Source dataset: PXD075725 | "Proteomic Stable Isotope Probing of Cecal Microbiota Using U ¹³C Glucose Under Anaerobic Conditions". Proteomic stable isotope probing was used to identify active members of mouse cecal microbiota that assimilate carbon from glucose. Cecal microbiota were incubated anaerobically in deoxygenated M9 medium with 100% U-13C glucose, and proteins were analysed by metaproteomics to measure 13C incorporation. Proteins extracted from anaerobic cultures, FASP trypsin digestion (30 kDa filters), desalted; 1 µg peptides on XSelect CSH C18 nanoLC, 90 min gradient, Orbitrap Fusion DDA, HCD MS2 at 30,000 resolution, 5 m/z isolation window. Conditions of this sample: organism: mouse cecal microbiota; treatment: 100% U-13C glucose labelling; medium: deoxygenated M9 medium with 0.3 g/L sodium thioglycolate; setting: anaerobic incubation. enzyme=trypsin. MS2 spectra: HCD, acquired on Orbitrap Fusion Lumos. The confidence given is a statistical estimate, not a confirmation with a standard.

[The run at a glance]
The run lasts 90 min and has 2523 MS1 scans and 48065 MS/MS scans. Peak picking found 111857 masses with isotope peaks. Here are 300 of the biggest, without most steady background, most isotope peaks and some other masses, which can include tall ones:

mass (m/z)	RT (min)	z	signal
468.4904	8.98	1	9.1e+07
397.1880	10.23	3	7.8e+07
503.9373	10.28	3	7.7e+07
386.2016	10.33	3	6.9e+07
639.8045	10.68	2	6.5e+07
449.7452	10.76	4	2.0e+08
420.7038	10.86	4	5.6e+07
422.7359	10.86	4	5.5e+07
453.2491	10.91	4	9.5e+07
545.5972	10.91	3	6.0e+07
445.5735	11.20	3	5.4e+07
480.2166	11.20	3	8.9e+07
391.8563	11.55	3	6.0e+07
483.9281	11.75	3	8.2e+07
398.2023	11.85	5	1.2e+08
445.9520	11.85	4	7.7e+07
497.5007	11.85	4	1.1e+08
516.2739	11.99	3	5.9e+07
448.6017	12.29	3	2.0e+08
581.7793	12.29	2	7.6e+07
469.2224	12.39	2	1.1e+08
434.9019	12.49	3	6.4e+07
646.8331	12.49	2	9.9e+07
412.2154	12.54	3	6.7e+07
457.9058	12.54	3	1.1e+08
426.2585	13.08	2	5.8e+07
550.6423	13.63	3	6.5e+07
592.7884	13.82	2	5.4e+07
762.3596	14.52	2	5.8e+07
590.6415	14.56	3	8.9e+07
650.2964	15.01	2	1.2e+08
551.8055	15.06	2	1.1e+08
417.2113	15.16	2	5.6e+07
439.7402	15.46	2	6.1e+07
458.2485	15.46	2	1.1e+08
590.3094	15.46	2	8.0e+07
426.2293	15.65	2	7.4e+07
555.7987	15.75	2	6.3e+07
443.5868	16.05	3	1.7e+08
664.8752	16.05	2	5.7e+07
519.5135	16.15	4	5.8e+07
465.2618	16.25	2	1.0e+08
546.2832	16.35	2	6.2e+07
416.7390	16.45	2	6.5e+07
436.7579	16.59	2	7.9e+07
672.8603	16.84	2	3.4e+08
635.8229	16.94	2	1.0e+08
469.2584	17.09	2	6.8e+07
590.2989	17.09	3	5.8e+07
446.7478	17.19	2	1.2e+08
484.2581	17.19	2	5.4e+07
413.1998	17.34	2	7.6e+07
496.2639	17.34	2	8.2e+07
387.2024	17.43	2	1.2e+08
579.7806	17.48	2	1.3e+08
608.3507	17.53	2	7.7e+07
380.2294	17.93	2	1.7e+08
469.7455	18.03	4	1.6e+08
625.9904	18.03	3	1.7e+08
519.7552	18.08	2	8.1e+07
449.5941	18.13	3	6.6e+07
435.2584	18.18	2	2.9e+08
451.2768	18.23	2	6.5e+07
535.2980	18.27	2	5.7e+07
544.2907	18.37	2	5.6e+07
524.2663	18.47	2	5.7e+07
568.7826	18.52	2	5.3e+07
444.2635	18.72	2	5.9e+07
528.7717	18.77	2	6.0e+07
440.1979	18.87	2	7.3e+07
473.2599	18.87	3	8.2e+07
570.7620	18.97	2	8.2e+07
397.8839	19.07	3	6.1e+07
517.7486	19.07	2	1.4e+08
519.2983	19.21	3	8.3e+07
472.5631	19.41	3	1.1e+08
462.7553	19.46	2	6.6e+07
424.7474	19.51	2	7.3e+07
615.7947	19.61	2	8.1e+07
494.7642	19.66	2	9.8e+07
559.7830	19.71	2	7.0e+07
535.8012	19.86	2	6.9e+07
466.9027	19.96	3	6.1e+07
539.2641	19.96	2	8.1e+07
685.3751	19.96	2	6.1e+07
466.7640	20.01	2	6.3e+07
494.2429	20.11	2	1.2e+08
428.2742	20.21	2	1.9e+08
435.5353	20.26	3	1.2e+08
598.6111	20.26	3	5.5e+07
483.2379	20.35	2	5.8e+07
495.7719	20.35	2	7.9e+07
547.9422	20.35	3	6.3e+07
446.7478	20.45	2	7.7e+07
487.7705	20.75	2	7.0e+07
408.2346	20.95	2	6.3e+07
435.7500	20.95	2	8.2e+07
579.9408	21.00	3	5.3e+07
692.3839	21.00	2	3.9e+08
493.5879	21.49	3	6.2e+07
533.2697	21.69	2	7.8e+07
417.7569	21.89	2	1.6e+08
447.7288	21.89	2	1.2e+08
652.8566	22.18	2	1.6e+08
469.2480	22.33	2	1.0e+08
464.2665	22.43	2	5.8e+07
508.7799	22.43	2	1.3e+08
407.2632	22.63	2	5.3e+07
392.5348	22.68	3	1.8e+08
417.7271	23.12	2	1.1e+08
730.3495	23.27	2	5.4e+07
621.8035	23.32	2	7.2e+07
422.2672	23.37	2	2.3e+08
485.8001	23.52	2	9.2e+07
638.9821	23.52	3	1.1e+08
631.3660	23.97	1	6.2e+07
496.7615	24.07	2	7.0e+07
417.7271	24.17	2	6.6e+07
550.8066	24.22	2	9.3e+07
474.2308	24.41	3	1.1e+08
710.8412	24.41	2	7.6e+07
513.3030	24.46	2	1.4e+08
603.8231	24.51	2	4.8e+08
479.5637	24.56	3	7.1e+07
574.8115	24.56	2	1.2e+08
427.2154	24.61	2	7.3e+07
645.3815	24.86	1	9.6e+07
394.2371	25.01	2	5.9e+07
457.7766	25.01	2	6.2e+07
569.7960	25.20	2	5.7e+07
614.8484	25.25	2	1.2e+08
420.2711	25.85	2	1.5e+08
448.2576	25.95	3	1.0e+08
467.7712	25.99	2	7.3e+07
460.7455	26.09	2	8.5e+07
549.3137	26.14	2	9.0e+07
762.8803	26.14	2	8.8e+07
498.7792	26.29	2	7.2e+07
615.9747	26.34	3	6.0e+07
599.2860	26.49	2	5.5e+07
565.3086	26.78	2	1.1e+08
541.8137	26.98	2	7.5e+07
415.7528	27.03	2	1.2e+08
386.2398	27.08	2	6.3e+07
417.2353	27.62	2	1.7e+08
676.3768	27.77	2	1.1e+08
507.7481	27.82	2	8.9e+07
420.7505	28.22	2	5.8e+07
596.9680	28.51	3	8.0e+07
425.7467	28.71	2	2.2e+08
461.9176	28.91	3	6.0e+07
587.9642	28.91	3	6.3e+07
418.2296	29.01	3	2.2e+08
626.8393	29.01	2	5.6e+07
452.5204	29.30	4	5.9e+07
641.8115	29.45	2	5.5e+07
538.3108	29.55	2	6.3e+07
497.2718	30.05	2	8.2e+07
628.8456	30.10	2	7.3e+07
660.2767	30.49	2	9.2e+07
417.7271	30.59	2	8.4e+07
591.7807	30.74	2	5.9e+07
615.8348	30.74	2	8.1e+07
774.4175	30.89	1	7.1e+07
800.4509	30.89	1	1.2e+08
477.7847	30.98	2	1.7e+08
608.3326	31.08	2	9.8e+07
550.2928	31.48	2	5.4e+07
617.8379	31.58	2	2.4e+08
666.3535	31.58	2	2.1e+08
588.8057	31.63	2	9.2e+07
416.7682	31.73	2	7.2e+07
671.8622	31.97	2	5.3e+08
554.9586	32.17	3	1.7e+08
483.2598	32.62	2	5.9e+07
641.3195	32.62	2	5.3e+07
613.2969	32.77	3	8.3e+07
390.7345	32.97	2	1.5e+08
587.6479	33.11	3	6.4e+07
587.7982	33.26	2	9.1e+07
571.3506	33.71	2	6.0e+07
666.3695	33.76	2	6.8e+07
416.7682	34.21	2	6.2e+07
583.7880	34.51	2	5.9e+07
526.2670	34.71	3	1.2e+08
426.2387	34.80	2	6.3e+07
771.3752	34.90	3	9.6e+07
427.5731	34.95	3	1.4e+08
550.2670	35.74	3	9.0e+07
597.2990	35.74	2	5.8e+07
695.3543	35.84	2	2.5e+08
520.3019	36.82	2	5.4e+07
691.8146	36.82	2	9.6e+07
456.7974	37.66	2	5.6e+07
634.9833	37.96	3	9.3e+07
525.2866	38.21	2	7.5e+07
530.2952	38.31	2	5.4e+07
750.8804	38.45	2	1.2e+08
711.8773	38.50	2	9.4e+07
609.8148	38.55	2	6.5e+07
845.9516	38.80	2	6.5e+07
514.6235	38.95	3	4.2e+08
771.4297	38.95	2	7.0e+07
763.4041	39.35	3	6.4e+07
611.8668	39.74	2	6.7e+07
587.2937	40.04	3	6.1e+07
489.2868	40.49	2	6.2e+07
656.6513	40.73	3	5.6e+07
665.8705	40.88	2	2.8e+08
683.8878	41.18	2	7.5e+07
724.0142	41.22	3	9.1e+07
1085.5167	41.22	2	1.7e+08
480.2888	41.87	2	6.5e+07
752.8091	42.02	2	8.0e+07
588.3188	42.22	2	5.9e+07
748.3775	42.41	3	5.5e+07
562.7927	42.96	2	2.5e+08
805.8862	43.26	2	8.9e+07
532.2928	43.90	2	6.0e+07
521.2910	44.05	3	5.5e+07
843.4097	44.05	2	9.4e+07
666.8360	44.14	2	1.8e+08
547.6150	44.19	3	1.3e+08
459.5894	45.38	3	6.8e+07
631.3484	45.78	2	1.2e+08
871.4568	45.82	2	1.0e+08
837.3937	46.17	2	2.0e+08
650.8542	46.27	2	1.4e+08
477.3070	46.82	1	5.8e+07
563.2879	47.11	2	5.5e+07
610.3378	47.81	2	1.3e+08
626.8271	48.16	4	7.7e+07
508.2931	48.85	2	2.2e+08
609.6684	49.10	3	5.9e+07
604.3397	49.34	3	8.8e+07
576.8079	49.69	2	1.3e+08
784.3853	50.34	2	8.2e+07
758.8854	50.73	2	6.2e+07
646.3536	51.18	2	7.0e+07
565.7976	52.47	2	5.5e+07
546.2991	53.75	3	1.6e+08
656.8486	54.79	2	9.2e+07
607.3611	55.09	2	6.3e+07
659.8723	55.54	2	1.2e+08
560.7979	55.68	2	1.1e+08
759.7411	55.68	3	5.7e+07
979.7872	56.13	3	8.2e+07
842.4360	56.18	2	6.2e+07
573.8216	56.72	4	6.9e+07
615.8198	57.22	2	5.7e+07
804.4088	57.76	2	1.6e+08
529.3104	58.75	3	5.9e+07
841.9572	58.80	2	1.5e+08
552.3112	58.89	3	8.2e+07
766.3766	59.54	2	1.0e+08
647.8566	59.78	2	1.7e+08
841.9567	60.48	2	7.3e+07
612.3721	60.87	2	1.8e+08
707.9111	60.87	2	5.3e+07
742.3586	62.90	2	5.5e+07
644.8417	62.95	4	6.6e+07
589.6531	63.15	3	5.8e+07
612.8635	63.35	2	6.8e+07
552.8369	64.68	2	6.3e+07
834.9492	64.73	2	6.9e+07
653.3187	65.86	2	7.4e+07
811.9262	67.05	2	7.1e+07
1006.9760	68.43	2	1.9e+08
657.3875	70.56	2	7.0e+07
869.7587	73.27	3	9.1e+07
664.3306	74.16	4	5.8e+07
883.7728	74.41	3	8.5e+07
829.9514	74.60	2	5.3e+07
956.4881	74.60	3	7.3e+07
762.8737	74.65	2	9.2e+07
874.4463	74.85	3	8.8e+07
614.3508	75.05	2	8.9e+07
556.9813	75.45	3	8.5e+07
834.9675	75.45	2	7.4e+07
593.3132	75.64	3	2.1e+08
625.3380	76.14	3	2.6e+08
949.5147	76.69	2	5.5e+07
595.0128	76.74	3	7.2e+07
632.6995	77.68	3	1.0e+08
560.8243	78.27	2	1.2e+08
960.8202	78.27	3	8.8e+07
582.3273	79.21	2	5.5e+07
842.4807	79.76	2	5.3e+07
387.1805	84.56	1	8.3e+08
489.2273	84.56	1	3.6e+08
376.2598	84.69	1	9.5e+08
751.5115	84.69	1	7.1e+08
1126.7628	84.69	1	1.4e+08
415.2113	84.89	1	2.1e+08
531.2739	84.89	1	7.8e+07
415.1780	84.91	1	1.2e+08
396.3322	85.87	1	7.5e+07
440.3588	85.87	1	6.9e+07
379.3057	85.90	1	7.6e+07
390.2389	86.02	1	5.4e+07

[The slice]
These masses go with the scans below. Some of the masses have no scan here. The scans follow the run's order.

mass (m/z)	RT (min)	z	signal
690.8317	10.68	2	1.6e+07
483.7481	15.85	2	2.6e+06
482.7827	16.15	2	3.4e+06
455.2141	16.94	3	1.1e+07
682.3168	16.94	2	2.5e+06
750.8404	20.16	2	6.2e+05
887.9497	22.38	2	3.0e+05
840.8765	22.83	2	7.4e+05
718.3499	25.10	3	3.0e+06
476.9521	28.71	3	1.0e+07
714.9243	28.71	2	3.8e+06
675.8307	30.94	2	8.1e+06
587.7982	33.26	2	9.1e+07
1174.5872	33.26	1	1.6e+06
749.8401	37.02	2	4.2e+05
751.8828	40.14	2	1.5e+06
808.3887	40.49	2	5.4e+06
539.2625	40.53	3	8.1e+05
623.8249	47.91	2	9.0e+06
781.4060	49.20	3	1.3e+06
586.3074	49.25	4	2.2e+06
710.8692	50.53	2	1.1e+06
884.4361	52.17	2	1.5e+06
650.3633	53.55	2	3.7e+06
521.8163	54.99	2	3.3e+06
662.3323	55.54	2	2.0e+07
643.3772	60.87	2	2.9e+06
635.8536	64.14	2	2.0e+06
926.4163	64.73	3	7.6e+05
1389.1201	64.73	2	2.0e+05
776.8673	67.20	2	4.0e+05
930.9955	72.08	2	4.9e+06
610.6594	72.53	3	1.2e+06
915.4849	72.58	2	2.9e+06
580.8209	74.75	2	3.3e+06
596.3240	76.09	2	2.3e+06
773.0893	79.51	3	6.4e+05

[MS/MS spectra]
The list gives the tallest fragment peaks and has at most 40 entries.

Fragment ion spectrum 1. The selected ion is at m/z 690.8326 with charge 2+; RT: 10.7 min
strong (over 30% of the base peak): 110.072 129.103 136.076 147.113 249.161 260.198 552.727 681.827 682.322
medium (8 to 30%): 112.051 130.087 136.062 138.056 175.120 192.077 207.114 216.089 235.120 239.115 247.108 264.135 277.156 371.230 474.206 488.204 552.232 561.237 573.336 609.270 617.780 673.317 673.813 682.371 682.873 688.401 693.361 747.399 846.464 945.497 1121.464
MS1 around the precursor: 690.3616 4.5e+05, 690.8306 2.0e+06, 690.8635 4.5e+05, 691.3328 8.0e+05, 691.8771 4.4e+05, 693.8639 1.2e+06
Candidate: QYEDRYHELK (60%)
Peak identities: 110.072: H immonium; 129.103: y1-H2O; 130.087: y1-NH3; 136.076: Y immonium; 147.113: y1; 260.198: y2; 264.135: a2; 371.230: y3-H2O; 488.204: b7-NH3 2+; 552.232: b8-H2O 2+; 552.727: b8-NH3 2+; 561.237: b8 2+; 609.270: b9-NH3 2+; 617.780: b9 2+; 681.827: precursor-H2O 2+; 682.322: precursor-NH3 2+; 1121.464: b8

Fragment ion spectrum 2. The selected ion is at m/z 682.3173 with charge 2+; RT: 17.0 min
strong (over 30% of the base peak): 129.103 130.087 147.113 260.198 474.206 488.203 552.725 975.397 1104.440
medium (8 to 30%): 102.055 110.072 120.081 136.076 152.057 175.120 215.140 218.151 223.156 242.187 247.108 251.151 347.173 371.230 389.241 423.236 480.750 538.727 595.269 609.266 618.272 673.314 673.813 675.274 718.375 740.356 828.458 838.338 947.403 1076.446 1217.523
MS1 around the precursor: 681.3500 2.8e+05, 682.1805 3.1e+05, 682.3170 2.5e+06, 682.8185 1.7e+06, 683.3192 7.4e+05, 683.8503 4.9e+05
Candidate: [Gln->pyro-Glu]-QYEDRYHELK (99%)
Peak identities: 102.055: E immonium; 110.072: H immonium; 129.103: y1-H2O; 130.087: y1-NH3; 136.076: Y immonium; 147.113: y1; 242.187: y2-H2O; 247.108: a2; 260.198: y2; 371.230: y3-H2O; 389.241: y3; 423.236: y6 2+; 480.750: y7 2+; 488.203: b7 2+; 552.725: b8 2+; 609.266: b9 2+; 673.314: precursor-H2O 2+; 673.813: precursor-H2O 2+ 13C; 675.274: b5; 838.338: b6; 947.403: a7; 975.397: b7; 1076.446: a8; 1104.440: b8; 1217.523: b9

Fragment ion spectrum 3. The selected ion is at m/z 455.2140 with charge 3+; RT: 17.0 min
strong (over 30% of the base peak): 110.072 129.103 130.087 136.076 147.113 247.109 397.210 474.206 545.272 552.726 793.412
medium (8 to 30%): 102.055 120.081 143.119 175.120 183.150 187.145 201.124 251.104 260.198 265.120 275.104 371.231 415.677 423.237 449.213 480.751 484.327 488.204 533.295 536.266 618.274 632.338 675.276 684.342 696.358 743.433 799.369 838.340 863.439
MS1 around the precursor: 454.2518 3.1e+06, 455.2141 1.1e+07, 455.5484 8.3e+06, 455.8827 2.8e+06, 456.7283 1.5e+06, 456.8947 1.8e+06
Same neutral mass as scan 2, at another charge and at about the same time. Shared peaks include scan 2's b5, b6, b7 2+, b8 2+, y1, y2, y6 2+ and y7 2+.
Candidate: [Gln->pyro-Glu]-QYEDRYHELK (99%)
Peak identities: 102.055: E immonium; 110.072: H immonium; 129.103: y1-H2O; 130.087: y1-NH3; 136.076: Y immonium; 147.113: y1; 247.109: a2; 260.198: y2; 275.104: b2; 371.231: y3-H2O; 423.237: y6 2+; 449.213: precursor-H2O 3+; 480.751: y7 2+; 488.204: b7 2+; 536.266: y8-H2O 2+; 545.272: y8 2+; 552.726: b8 2+; 675.276: b5; 838.340: b6

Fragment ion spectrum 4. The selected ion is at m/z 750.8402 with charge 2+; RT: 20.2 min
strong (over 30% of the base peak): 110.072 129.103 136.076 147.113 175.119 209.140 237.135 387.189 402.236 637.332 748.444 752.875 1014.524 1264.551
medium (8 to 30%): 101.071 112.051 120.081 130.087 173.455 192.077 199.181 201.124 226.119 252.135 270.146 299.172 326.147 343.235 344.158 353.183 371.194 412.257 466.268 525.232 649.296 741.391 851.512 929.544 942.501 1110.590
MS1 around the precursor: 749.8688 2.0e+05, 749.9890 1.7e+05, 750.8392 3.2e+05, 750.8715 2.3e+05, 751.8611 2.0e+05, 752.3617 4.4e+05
Candidate: HVGDMNELTAEER (60%)
Peak identities: 110.072: H immonium; 175.119: y1; 209.140: a2; 237.135: b2; 1264.551: y11

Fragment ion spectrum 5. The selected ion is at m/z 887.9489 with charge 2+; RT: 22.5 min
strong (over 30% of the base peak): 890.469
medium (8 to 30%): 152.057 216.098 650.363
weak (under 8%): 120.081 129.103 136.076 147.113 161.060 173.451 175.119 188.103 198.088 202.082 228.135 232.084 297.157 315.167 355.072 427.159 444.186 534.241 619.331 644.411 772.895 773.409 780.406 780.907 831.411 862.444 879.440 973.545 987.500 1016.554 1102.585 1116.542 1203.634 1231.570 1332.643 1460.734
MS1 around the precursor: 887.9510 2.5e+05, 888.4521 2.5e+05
Candidate: NTVQETESLQNLRDK (90%)
Peak identities: 129.103: y1-H2O; 147.113: y1; 188.103: a2; 198.088: b2-H2O; 216.098: b2; 297.157: b3-H2O; 315.167: b3; 780.406: y13 2+; 780.907: y13 2+ 13C; 879.440: precursor-NH3 2+; 973.545: y8; 1102.585: y9; 1203.634: y10; 1460.734: y12

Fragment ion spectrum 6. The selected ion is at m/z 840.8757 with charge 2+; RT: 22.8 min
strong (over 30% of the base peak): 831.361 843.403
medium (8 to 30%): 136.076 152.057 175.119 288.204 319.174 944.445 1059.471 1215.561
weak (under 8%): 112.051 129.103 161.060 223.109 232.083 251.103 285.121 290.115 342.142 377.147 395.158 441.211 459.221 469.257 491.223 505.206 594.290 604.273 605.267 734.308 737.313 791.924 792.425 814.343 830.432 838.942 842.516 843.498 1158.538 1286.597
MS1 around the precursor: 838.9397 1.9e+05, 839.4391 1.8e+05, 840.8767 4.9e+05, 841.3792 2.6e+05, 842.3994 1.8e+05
Candidate: YSGSAGVDLPENGDGSR (99%)
Peak identities: 136.076: Y immonium; 175.119: y1; 223.109: a2; 251.103: b2; 290.115: b3-H2O; 319.174: y3; 377.147: b4-H2O; 395.158: b4; 491.223: y5; 505.206: b6-H2O; 604.273: b7-H2O; 605.267: y6; 734.308: y7; 737.313: b8; 814.343: y8-NH3; 831.361: y8; 944.445: y9; 1059.471: y10; 1158.538: y11; 1215.561: y12; 1286.597: y13

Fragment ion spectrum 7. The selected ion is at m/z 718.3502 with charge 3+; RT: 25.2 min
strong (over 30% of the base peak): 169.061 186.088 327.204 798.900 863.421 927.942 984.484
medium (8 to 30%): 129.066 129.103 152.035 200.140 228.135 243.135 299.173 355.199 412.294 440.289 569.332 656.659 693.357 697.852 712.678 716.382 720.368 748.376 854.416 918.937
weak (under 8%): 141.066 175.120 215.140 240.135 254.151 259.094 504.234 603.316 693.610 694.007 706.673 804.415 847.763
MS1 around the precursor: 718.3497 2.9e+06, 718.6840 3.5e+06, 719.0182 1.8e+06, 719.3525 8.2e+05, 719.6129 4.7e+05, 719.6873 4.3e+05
Candidate: GQIDETTSEFDKEKLQER (60%)
Peak identities: 169.061: b2-NH3; 175.120: y1; 186.088: b2; 299.173: b3; 656.659: y16 3+; 712.678: precursor-NH3 3+; 918.937: y15-H2O 2+; 927.942: y15 2+; 984.484: y16 2+

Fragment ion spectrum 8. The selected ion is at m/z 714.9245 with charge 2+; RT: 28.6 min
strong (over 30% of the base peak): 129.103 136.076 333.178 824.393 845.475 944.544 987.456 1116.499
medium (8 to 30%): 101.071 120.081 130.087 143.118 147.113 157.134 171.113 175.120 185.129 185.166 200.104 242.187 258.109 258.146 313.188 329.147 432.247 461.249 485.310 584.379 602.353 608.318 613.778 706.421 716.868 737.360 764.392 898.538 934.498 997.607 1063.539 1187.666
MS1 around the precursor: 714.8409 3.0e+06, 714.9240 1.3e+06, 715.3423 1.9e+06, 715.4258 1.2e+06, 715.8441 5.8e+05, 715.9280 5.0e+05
Candidate: KLGSVVGSVAVVGEK (99%)
Peak identities: 129.103: y1-H2O; 130.087: y1-NH3; 147.113: y1; 242.187: b2; 258.146: y2-H2O; 333.178: y3; 432.247: y4; 485.310: b5; 584.379: b6; 602.353: y6; 706.421: precursor-NH3 2+; 845.475: y9; 898.538: b10; 944.544: y10; 997.607: b11; 1187.666: y13

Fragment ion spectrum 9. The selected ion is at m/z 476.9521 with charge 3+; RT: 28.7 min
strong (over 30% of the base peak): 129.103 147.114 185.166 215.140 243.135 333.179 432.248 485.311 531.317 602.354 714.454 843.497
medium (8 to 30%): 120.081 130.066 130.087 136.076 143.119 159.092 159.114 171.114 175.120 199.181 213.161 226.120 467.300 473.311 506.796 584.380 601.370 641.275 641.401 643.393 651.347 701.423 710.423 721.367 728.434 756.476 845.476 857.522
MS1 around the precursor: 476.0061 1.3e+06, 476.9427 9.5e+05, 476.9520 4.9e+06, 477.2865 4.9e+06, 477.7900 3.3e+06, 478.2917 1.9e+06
Same neutral mass as scan 8, at another charge and at about the same time. The peaks in common include scan 8's b5, b6, y1, y3, y4, y6 and y9.
Candidate: KLGSVVGSVAVVGEK (99%)
Peak identities: 129.103: y1-H2O; 130.087: y1-NH3; 143.119: internal LG-CO; 147.114: y1; 171.114: internal LG; 333.179: y3; 432.248: y4; 467.300: b5-H2O; 485.311: b5; 531.317: y5; 584.380: b6; 602.354: y6; 641.401: b7; 701.423: y7; 710.423: b8-H2O; 728.434: b8; 845.476: y9

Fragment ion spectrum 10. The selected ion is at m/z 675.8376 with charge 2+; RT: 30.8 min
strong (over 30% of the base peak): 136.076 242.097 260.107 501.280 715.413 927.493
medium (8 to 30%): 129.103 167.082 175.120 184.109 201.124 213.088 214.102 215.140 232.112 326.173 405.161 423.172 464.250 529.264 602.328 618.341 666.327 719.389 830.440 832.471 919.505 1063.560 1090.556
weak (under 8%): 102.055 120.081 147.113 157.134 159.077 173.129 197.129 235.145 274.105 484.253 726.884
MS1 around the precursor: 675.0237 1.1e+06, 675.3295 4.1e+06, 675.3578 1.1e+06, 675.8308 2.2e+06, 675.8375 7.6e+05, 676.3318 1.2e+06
Candidate: ASEGSSITAC[Carbamidomethyl]VLR (90%)
Peak identities: 102.055: E immonium; 159.077: b2; 175.120: y1; 618.341: y5; 719.389: y6; 832.471: y7; 919.505: y8; 1063.560: y10
Likely co-fragmented peptide: QMYPDLTPTQR/2 at m/z 675.33, with 260.107: b2; 423.172: b3; 501.280: y4; 602.328: y5; 715.413: y6; 830.440: y7; 927.493: y8; 1090.556: y9

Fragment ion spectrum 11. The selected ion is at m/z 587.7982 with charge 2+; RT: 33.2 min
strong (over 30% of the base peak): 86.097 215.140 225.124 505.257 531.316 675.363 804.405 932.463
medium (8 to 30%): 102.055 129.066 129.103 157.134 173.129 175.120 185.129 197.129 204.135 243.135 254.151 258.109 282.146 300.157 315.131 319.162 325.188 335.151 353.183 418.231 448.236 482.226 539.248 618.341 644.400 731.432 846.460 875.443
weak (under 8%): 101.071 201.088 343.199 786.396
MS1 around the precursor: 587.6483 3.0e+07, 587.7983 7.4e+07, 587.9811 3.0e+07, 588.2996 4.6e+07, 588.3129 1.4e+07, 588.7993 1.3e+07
Candidate: ELGAEGIGLC[Carbamidomethyl]R (99%)
Peak identities: 86.097: L/I immonium; 101.071: internal GA-CO; 102.055: a1; 129.066: internal GA; 175.120: y1; 201.088: internal AE; 215.140: a2; 225.124: b2-H2O; 243.135: b2; 258.109: internal GAE; 282.146: b3-H2O; 300.157: b3; 315.131: internal GAEG; 335.151: y2; 353.183: b4-H2O; 448.236: y3; 482.226: b5-H2O; 505.257: y4; 539.248: b6-H2O; 618.341: y5; 675.363: y6; 786.396: y7-H2O; 804.405: y7; 875.443: y8; 932.463: y9
Likely co-fragmented peptide: LADKVSATEDSIIVDGK/3 at m/z 587.65, with 185.129: b2; 204.135: y2; 319.162: y3; 418.231: y4; 531.316: y5; 644.400: y6; 731.432: y7; 846.460: y8

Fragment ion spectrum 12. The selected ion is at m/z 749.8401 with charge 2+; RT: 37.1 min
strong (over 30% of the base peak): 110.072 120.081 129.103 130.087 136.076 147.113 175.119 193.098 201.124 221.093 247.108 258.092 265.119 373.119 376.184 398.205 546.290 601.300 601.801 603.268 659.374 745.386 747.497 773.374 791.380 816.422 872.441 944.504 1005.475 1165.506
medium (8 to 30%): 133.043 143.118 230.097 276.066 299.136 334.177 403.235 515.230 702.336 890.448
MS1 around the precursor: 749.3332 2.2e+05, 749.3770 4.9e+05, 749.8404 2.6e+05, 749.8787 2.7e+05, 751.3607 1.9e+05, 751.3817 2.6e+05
Candidate: GYLC[Carbamidomethyl]DVTDEEAVK (99%)
Peak identities: 129.103: y1-H2O; 130.087: y1-NH3; 133.043: C(cam) immonium; 136.076: Y immonium; 147.113: y1; 193.098: a2; 221.093: b2; 334.177: b3; 773.374: y7-H2O; 791.380: y7; 872.441: y8-H2O; 890.448: y8; 1005.475: y9; 1165.506: y10

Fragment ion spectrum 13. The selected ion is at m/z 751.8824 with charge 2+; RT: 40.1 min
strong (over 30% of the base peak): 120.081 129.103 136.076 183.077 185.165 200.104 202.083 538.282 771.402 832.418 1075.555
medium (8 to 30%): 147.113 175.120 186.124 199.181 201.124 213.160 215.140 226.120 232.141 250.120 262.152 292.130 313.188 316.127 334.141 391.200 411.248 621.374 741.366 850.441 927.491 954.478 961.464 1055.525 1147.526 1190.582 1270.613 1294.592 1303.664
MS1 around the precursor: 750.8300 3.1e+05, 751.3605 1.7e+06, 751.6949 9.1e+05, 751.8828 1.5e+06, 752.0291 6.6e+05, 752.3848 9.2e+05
Candidate: AQLDPQNDYLIGR (99%)
Peak identities: 136.076: Y immonium; 175.120: y1; 183.077: b2-NH3; 200.104: b2; 226.120: internal PQ; 232.141: y2; 313.188: b3; 538.282: y9 2+; 621.374: y5; 850.441: y7; 1075.555: y9; 1190.582: y10; 1303.664: y11

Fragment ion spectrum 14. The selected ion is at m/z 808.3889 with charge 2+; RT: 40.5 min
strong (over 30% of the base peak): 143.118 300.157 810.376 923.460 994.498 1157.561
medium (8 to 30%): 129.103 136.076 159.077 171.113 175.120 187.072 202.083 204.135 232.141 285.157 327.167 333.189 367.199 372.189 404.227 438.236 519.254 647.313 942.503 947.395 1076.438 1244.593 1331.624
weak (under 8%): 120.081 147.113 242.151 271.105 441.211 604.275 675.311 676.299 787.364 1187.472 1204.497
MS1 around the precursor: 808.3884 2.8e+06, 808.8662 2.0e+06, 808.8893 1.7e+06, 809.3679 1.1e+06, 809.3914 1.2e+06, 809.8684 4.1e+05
Candidate: GLNSSYAIYQDATGR (99%)
Peak identities: 136.076: Y immonium; 143.118: a2; 159.077: internal TG; 171.113: b2; 175.120: y1; 187.072: internal DA; 202.083: internal NS; 232.141: y2; 285.157: b3; 333.189: y3; 372.189: b4; 404.227: y4; 441.211: b5-H2O; 519.254: y5; 604.275: b6-H2O; 647.313: y6; 675.311: b7-H2O; 676.299: b7-NH3; 810.376: y7; 923.460: y8; 994.498: y9; 1157.561: y10; 1244.593: y11; 1331.624: y12

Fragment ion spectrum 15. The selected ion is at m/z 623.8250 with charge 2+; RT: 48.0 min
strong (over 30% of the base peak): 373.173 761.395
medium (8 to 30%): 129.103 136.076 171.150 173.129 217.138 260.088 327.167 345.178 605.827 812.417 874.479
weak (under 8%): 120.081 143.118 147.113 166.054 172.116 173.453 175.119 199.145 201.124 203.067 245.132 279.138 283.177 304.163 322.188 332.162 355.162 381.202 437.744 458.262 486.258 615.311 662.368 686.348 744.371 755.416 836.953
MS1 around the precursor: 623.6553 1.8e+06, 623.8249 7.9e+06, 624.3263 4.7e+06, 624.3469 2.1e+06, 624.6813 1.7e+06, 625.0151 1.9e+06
Candidate: SDGIIPVNEFR (99%)
Peak identities: 120.081: F immonium; 175.119: y1; 203.067: b2; 260.088: b3; 322.188: y2; 345.178: a4; 355.162: b4-H2O; 373.173: b4; 381.202: y6 2+; 437.744: y7 2+; 458.262: a5; 486.258: b5; 615.311: precursor-NH3 2+; 744.371: y6-NH3; 761.395: y6; 874.479: y7

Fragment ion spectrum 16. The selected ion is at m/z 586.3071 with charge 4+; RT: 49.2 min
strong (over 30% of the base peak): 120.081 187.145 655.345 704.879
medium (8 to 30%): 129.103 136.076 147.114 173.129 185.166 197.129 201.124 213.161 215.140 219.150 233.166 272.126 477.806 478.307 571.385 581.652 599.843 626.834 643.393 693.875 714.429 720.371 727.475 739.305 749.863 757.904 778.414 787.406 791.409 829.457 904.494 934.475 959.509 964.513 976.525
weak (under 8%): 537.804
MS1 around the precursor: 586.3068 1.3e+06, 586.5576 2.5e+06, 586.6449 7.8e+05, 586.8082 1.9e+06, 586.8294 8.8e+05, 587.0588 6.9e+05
Candidate: LKGEEVMFVGGSDEHGVPITIK (90%)
Peak identities: 120.081: F immonium; 129.103: y1-H2O; 147.114: y1; 187.145: internal IT-CO; 197.129: internal VP; 215.140: internal IT; 571.385: y5; 626.834: y12 2+; 655.345: y13 2+; 704.879: y14 2+; 727.475: y7; 778.414: y15 2+; 787.406: b7; 934.475: b8

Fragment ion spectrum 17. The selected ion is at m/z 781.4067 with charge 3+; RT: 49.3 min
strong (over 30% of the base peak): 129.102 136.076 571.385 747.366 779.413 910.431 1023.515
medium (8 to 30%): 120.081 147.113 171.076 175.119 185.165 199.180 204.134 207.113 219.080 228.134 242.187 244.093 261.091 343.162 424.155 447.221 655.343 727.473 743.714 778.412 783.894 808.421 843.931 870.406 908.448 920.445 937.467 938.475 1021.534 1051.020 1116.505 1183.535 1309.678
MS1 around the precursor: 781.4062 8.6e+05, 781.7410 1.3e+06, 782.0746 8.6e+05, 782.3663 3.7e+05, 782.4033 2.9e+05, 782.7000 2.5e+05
The same neutral mass as scan 16, at another charge and at about the same time. Recurring here: scan 16's y1, y5, y7, y13 2+ and y15 2+.
Candidate: LKGEEVMFVGGSDEHGVPITIK (90%)
Peak identities: 120.081: F immonium; 129.102: y1-H2O; 147.113: y1; 242.187: b2; 571.385: y5; 655.343: y13 2+; 727.473: y7; 743.714: y21 3+; 778.412: y15 2+; 843.931: y16 2+; 1051.020: y20 2+; 1309.678: y13

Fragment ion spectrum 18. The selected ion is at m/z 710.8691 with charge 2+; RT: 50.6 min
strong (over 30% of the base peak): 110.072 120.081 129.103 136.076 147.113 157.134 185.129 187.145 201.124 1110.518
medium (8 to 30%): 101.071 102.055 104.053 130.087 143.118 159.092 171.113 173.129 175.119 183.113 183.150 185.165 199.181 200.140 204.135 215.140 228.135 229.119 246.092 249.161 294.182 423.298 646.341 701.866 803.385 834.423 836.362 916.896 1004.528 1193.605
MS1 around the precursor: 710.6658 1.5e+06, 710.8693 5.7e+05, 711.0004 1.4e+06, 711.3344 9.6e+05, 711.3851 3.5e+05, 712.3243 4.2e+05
Candidate: QVVEDLQELYGK (90%)
Peak identities: 101.071: a1; 102.055: E immonium; 129.103: y1-H2O; 130.087: y1-NH3; 136.076: Y immonium; 147.113: y1; 200.140: a2; 204.135: y2; 228.135: b2; 701.866: precursor-H2O 2+; 1193.605: y10

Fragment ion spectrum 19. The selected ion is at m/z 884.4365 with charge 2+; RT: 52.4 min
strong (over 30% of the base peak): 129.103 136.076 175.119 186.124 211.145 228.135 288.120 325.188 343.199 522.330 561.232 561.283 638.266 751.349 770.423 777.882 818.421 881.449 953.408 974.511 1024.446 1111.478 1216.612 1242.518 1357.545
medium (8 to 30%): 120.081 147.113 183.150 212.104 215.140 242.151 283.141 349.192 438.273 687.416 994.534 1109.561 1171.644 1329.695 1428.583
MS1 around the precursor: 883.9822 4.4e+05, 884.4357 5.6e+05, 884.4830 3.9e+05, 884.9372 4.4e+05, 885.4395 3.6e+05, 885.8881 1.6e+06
Candidate: NVPGGSFDIGSNTYALR (90%)
Peak identities: 120.081: F immonium; 136.076: Y immonium; 175.119: y1; 186.124: a2; 212.104: internal PGG; 561.232: internal PGGSFD; 777.882: y15 2+; 881.449: y8; 994.534: y9; 1109.561: y10

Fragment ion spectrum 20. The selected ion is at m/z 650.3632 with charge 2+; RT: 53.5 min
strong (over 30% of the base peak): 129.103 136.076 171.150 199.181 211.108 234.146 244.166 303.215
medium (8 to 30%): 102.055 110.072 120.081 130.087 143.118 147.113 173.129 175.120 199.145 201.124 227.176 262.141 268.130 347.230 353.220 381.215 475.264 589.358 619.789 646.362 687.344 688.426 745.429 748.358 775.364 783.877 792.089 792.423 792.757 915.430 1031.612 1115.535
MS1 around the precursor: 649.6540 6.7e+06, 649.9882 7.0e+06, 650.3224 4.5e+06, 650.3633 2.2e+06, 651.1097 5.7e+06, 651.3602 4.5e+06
Candidate: VVSTIVYYLKD (60%)
Peak identities: 136.076: Y immonium; 171.150: a2; 199.145: b2; 262.141: y2

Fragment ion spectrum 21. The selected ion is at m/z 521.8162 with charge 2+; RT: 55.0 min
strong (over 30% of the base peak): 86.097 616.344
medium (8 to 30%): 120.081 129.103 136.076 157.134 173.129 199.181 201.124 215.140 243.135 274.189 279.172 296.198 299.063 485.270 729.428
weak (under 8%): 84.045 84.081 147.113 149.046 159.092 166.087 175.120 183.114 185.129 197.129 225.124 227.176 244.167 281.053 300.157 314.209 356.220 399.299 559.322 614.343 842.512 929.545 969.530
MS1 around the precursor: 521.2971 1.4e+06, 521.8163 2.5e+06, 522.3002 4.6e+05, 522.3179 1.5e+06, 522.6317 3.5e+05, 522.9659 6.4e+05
Candidate: LSLIGGIDVR (99%)
Peak identities: 86.097: L/I immonium; 173.129: a2; 175.120: y1; 183.114: b2-H2O; 199.181: internal LI-CO; 201.124: b2; 227.176: internal LI; 274.189: y2; 296.198: b3-H2O; 314.209: b3; 485.270: y4-NH3; 559.322: y5; 616.344: y6; 729.428: y7; 842.512: y8; 929.545: y9

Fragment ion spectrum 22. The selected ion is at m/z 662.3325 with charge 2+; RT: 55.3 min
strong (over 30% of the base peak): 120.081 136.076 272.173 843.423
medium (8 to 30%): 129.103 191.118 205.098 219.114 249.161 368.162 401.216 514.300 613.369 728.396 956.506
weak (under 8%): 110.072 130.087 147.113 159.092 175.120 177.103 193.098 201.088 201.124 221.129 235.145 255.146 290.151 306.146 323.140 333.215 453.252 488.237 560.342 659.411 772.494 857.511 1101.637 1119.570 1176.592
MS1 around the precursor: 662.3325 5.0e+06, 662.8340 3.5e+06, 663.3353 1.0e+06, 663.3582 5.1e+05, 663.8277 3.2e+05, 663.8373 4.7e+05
Candidate: FGYIDDVIEPR (99%)
Peak identities: 120.081: F immonium; 136.076: Y immonium; 175.120: y1; 177.103: a2; 205.098: b2; 255.146: y2-NH3; 272.173: y2; 368.162: b3; 401.216: y3; 514.300: y4; 613.369: y5; 728.396: y6; 843.423: y7; 956.506: y8; 1119.570: y9; 1176.592: y10

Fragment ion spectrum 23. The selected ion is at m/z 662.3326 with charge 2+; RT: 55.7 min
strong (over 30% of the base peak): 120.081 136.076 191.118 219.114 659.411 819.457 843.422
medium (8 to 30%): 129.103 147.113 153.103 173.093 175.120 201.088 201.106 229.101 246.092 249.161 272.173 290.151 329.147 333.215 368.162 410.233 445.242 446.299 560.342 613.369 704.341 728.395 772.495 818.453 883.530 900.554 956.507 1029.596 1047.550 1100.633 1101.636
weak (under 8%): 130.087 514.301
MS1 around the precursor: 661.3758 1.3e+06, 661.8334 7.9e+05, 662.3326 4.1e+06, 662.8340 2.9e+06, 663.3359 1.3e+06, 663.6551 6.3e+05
Same precursor as scan 22 and at about the same time. Recurring here: scan 22's b3, y1, y2, y4, y5, y6, y7 and y8.
Candidate: FGYIDDVIEPR (99%)
Peak identities: 120.081: F immonium; 136.076: Y immonium; 175.120: y1; 272.173: y2; 368.162: b3; 514.301: y4; 613.369: y5; 728.395: y6; 843.422: y7; 956.507: y8

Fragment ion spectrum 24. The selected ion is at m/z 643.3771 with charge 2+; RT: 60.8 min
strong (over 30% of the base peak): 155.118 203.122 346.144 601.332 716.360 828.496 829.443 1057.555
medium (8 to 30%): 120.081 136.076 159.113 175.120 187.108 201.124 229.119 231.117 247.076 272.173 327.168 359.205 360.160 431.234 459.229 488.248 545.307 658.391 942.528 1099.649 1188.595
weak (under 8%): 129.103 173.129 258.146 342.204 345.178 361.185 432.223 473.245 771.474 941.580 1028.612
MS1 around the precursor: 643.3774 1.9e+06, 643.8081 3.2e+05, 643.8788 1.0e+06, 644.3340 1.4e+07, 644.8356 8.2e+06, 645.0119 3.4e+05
Candidate: SVASIGLLIAGER (99%)
Peak identities: 159.113: a2; 175.120: y1; 187.108: b2; 258.146: b3; 327.168: b4-H2O; 345.178: b4; 361.185: y3; 432.223: y4; 545.307: y5; 658.391: y6; 771.474: y7; 828.496: y8; 941.580: y9; 1028.612: y10; 1099.649: y11
Likely co-fragmented peptide: VMDILDLESPR/2 at m/z 644.33, with 231.117: b2; 272.173: y2; 346.144: b3; 359.205: y3; 459.229: b4; 488.248: y4; 601.332: y5; 716.360: y6; 829.443: y7; 942.528: y8; 1057.555: y9; 1188.595: y10

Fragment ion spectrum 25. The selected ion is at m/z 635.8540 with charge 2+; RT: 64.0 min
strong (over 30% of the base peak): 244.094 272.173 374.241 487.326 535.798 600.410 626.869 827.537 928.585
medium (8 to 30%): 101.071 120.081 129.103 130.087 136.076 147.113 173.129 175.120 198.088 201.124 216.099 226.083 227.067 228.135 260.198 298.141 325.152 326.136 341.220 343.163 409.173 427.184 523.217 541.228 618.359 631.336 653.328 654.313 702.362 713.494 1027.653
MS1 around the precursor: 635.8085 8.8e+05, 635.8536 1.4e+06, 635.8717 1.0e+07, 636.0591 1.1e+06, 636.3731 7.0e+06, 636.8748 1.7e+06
Candidate: SLPSAAIDLLDR (90%)
Peak identities: 173.129: a2; 175.120: y1; 201.124: b2; 535.798: y10 2+; 631.336: y5
Likely co-fragmented peptide: QDVTNIILNLK/2 at m/z 635.87, with 147.113: y1; 244.094: b2; 260.198: y2; 343.163: b3; 374.241: y3; 487.326: y4; 600.410: y5; 713.494: y6; 827.537: y7; 928.585: y8; 1027.653: y9

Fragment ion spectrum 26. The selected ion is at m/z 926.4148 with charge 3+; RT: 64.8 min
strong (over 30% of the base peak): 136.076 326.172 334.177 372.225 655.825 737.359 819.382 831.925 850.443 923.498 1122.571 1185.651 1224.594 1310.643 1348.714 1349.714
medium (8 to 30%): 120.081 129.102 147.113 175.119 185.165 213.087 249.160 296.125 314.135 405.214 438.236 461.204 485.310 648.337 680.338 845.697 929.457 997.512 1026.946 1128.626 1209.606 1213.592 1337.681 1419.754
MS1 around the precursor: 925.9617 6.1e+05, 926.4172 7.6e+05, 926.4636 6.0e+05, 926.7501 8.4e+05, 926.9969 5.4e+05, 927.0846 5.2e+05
Candidate: SSMQEAAQNDELYPSEFLGGQNAYK (90%)
Peak identities: 120.081: F immonium; 129.102: y1-H2O; 136.076: Y immonium; 147.113: y1; 296.125: internal PSE-H2O; 314.135: internal PSE; 461.204: internal PSEF; 655.825: y12 2+; 680.338: y6; 737.359: y7; 850.443: y8; 997.512: y9; 1213.592: y11; 1310.643: y12
Likely co-fragmented peptide: STPDLIGDEPFQIYQK/2 at m/z 925.96, with 438.236: y3; 923.498: y7; 1224.594: y10; 1337.681: y11

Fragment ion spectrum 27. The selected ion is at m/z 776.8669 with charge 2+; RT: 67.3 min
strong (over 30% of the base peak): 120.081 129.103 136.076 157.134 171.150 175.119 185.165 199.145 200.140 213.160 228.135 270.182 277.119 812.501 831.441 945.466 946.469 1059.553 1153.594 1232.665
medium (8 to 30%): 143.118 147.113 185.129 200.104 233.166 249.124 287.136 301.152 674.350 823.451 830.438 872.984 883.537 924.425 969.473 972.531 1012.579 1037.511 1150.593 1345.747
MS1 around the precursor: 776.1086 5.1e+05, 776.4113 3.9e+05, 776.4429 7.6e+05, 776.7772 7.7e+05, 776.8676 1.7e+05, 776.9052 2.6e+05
Candidate: ADSAMQC[Carbamidomethyl]LMLLSGR (40%)
Peak identities: 175.119: y1; 1059.553: y9-H2O

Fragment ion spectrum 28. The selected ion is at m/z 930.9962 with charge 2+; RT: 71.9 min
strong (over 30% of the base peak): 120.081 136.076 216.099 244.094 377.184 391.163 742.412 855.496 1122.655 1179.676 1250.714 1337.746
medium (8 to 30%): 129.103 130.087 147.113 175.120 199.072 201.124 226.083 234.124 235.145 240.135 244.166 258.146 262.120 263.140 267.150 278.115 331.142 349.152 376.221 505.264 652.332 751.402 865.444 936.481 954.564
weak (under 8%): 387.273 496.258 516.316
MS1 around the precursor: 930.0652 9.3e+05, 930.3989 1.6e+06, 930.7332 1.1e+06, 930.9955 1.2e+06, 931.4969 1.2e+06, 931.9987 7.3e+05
Candidate: VYNFSAGPAVLPEEVLR (99%)
Peak identities: 120.081: F immonium; 136.076: Y immonium; 175.120: y1; 216.099: internal SAG; 234.124: internal NF-CO; 235.145: a2; 262.120: internal NF; 263.140: b2; 278.115: internal YN; 331.142: internal NFS-H2O; 349.152: internal NFS; 377.184: b3; 387.273: y3; 516.316: y4; 742.412: y6; 855.496: y7; 954.564: y8; 1122.655: y10; 1179.676: y11; 1250.714: y12; 1337.746: y13

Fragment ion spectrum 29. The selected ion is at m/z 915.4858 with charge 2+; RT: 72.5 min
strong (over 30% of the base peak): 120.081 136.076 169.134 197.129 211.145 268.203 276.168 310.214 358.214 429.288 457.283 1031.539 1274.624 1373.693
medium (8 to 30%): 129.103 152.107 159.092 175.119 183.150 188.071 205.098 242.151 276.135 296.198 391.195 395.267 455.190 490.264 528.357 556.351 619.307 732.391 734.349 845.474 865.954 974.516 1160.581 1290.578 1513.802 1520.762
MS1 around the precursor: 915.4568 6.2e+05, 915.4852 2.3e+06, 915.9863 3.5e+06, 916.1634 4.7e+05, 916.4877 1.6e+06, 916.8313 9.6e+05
Candidate: VPLFVNEGELIEVDTR (99%)
Peak identities: 120.081: F immonium; 169.134: a2; 175.119: y1; 183.150: internal PL-CO; 197.129: b2; 211.145: internal PL; 276.168: y2; 310.214: b3; 358.214: internal PLF; 391.195: y3; 429.288: a4; 457.283: b4; 490.264: y4; 528.357: a5; 556.351: b5; 619.307: y5; 732.391: y6; 845.474: y7; 865.954: y15 2+; 974.516: y8; 1031.539: y9; 1160.581: y10; 1274.624: y11; 1373.693: y12; 1520.762: y13

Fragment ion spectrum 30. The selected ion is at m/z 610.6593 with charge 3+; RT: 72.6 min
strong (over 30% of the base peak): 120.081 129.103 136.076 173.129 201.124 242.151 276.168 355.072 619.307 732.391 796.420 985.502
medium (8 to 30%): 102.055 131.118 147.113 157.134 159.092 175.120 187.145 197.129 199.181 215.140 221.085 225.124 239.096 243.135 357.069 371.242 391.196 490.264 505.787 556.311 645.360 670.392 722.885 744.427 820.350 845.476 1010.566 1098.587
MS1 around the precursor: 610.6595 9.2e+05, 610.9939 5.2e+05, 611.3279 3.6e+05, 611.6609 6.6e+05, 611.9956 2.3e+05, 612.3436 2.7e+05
Same neutral mass as scan 29, in a different charge state and at about the same time. Recurring here: scan 29's b2, y1, y2, y3, y4, y5, y6 and y7.
Candidate: VPLFVNEGELIEVDTR (99%)
Peak identities: 102.055: E immonium; 120.081: F immonium; 175.120: y1; 197.129: b2; 276.168: y2; 391.196: y3; 490.264: y4; 619.307: y5; 670.392: b6; 732.391: y6; 845.476: y7; 985.502: b9; 1098.587: b10

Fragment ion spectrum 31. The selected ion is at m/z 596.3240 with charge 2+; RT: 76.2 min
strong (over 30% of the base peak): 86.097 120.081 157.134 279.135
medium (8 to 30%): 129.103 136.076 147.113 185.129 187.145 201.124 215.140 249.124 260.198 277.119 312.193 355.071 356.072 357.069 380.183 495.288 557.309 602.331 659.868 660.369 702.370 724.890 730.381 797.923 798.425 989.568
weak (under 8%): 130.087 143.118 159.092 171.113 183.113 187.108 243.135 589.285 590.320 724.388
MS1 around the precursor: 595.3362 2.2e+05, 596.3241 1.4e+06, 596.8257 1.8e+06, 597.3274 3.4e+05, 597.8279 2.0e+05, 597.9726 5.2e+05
Candidate: LGGLNFPITPY (70%)
Peak identities: 86.097: L/I immonium; 120.081: F immonium; 136.076: Y immonium; 143.118: a2; 171.113: b2; 279.135: y2; 312.193: internal PIT; 380.183: y3; 590.320: y5; 602.331: b6

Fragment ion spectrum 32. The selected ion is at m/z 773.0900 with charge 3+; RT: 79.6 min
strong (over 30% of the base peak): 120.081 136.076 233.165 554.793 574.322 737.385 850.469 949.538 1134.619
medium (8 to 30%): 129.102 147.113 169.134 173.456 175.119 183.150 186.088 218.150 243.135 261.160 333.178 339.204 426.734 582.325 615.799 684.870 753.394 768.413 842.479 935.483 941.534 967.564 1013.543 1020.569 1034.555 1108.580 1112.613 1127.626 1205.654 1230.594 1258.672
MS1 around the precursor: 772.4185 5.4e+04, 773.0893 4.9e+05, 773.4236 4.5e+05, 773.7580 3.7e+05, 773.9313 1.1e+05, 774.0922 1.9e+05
Candidate: FLPIQSGVGNVANAVLYGLADAK (75%); alternatively FLPLQSGVGNVANAVLYGLADAK (20%)
Peak identities, taking the likeliest candidate: 120.081: F immonium; 129.102: y1-H2O; 136.076: Y immonium; 147.113: y1; 186.088: internal AN; 218.150: y2; 233.165: a2; 261.160: b2; 333.178: y3; 339.204: internal PIQ; 574.322: y6; 582.325: b5-NH3; 737.385: y7; 842.479: b8; 850.469: y8; 949.538: y9; 1013.543: b10; 1020.569: y10; 1112.613: b11; 1134.619: y11; 1205.654: y12

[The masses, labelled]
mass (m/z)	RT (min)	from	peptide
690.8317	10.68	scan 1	QYEDRYHELK (uncertain)
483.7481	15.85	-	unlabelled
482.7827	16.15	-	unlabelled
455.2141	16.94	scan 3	[Gln->pyro-Glu]-QYEDRYHELK
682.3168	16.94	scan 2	[Gln->pyro-Glu]-QYEDRYHELK
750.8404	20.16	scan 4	HVGDMNELTAEER (uncertain)
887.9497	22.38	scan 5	NTVQETESLQNLRDK
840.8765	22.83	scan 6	YSGSAGVDLPENGDGSR
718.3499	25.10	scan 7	GQIDETTSEFDKEKLQER (uncertain)
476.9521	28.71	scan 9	KLGSVVGSVAVVGEK
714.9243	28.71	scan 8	KLGSVVGSVAVVGEK
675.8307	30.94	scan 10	ASEGSSITAC[Carbamidomethyl]VLR
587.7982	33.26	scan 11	ELGAEGIGLC[Carbamidomethyl]R
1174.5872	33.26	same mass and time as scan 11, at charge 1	ELGAEGIGLC[Carbamidomethyl]R
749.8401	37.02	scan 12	GYLC[Carbamidomethyl]DVTDEEAVK
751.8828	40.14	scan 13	AQLDPQNDYLIGR
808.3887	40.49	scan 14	GLNSSYAIYQDATGR
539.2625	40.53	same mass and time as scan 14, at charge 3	GLNSSYAIYQDATGR
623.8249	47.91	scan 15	SDGIIPVNEFR
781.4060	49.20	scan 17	LKGEEVMFVGGSDEHGVPITIK
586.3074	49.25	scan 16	LKGEEVMFVGGSDEHGVPITIK
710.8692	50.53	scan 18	QVVEDLQELYGK
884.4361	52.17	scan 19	NVPGGSFDIGSNTYALR
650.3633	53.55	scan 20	VVSTIVYYLKD (uncertain)
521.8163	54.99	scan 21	LSLIGGIDVR
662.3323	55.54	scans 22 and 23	FGYIDDVIEPR
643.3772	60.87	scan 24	SVASIGLLIAGER
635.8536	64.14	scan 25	SLPSAAIDLLDR
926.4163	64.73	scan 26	SSMQEAAQNDELYPSEFLGGQNAYK
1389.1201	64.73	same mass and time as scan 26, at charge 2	SSMQEAAQNDELYPSEFLGGQNAYK
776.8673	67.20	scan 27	ADSAMQC[Carbamidomethyl]LMLLSGR (only a guess)
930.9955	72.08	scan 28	VYNFSAGPAVLPEEVLR
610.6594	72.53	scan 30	VPLFVNEGELIEVDTR
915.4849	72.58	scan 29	VPLFVNEGELIEVDTR
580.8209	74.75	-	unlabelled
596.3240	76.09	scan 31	LGGLNFPITPY (uncertain)
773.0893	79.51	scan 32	FLPIQSGVGNVANAVLYGLADAK (I or L uncertain)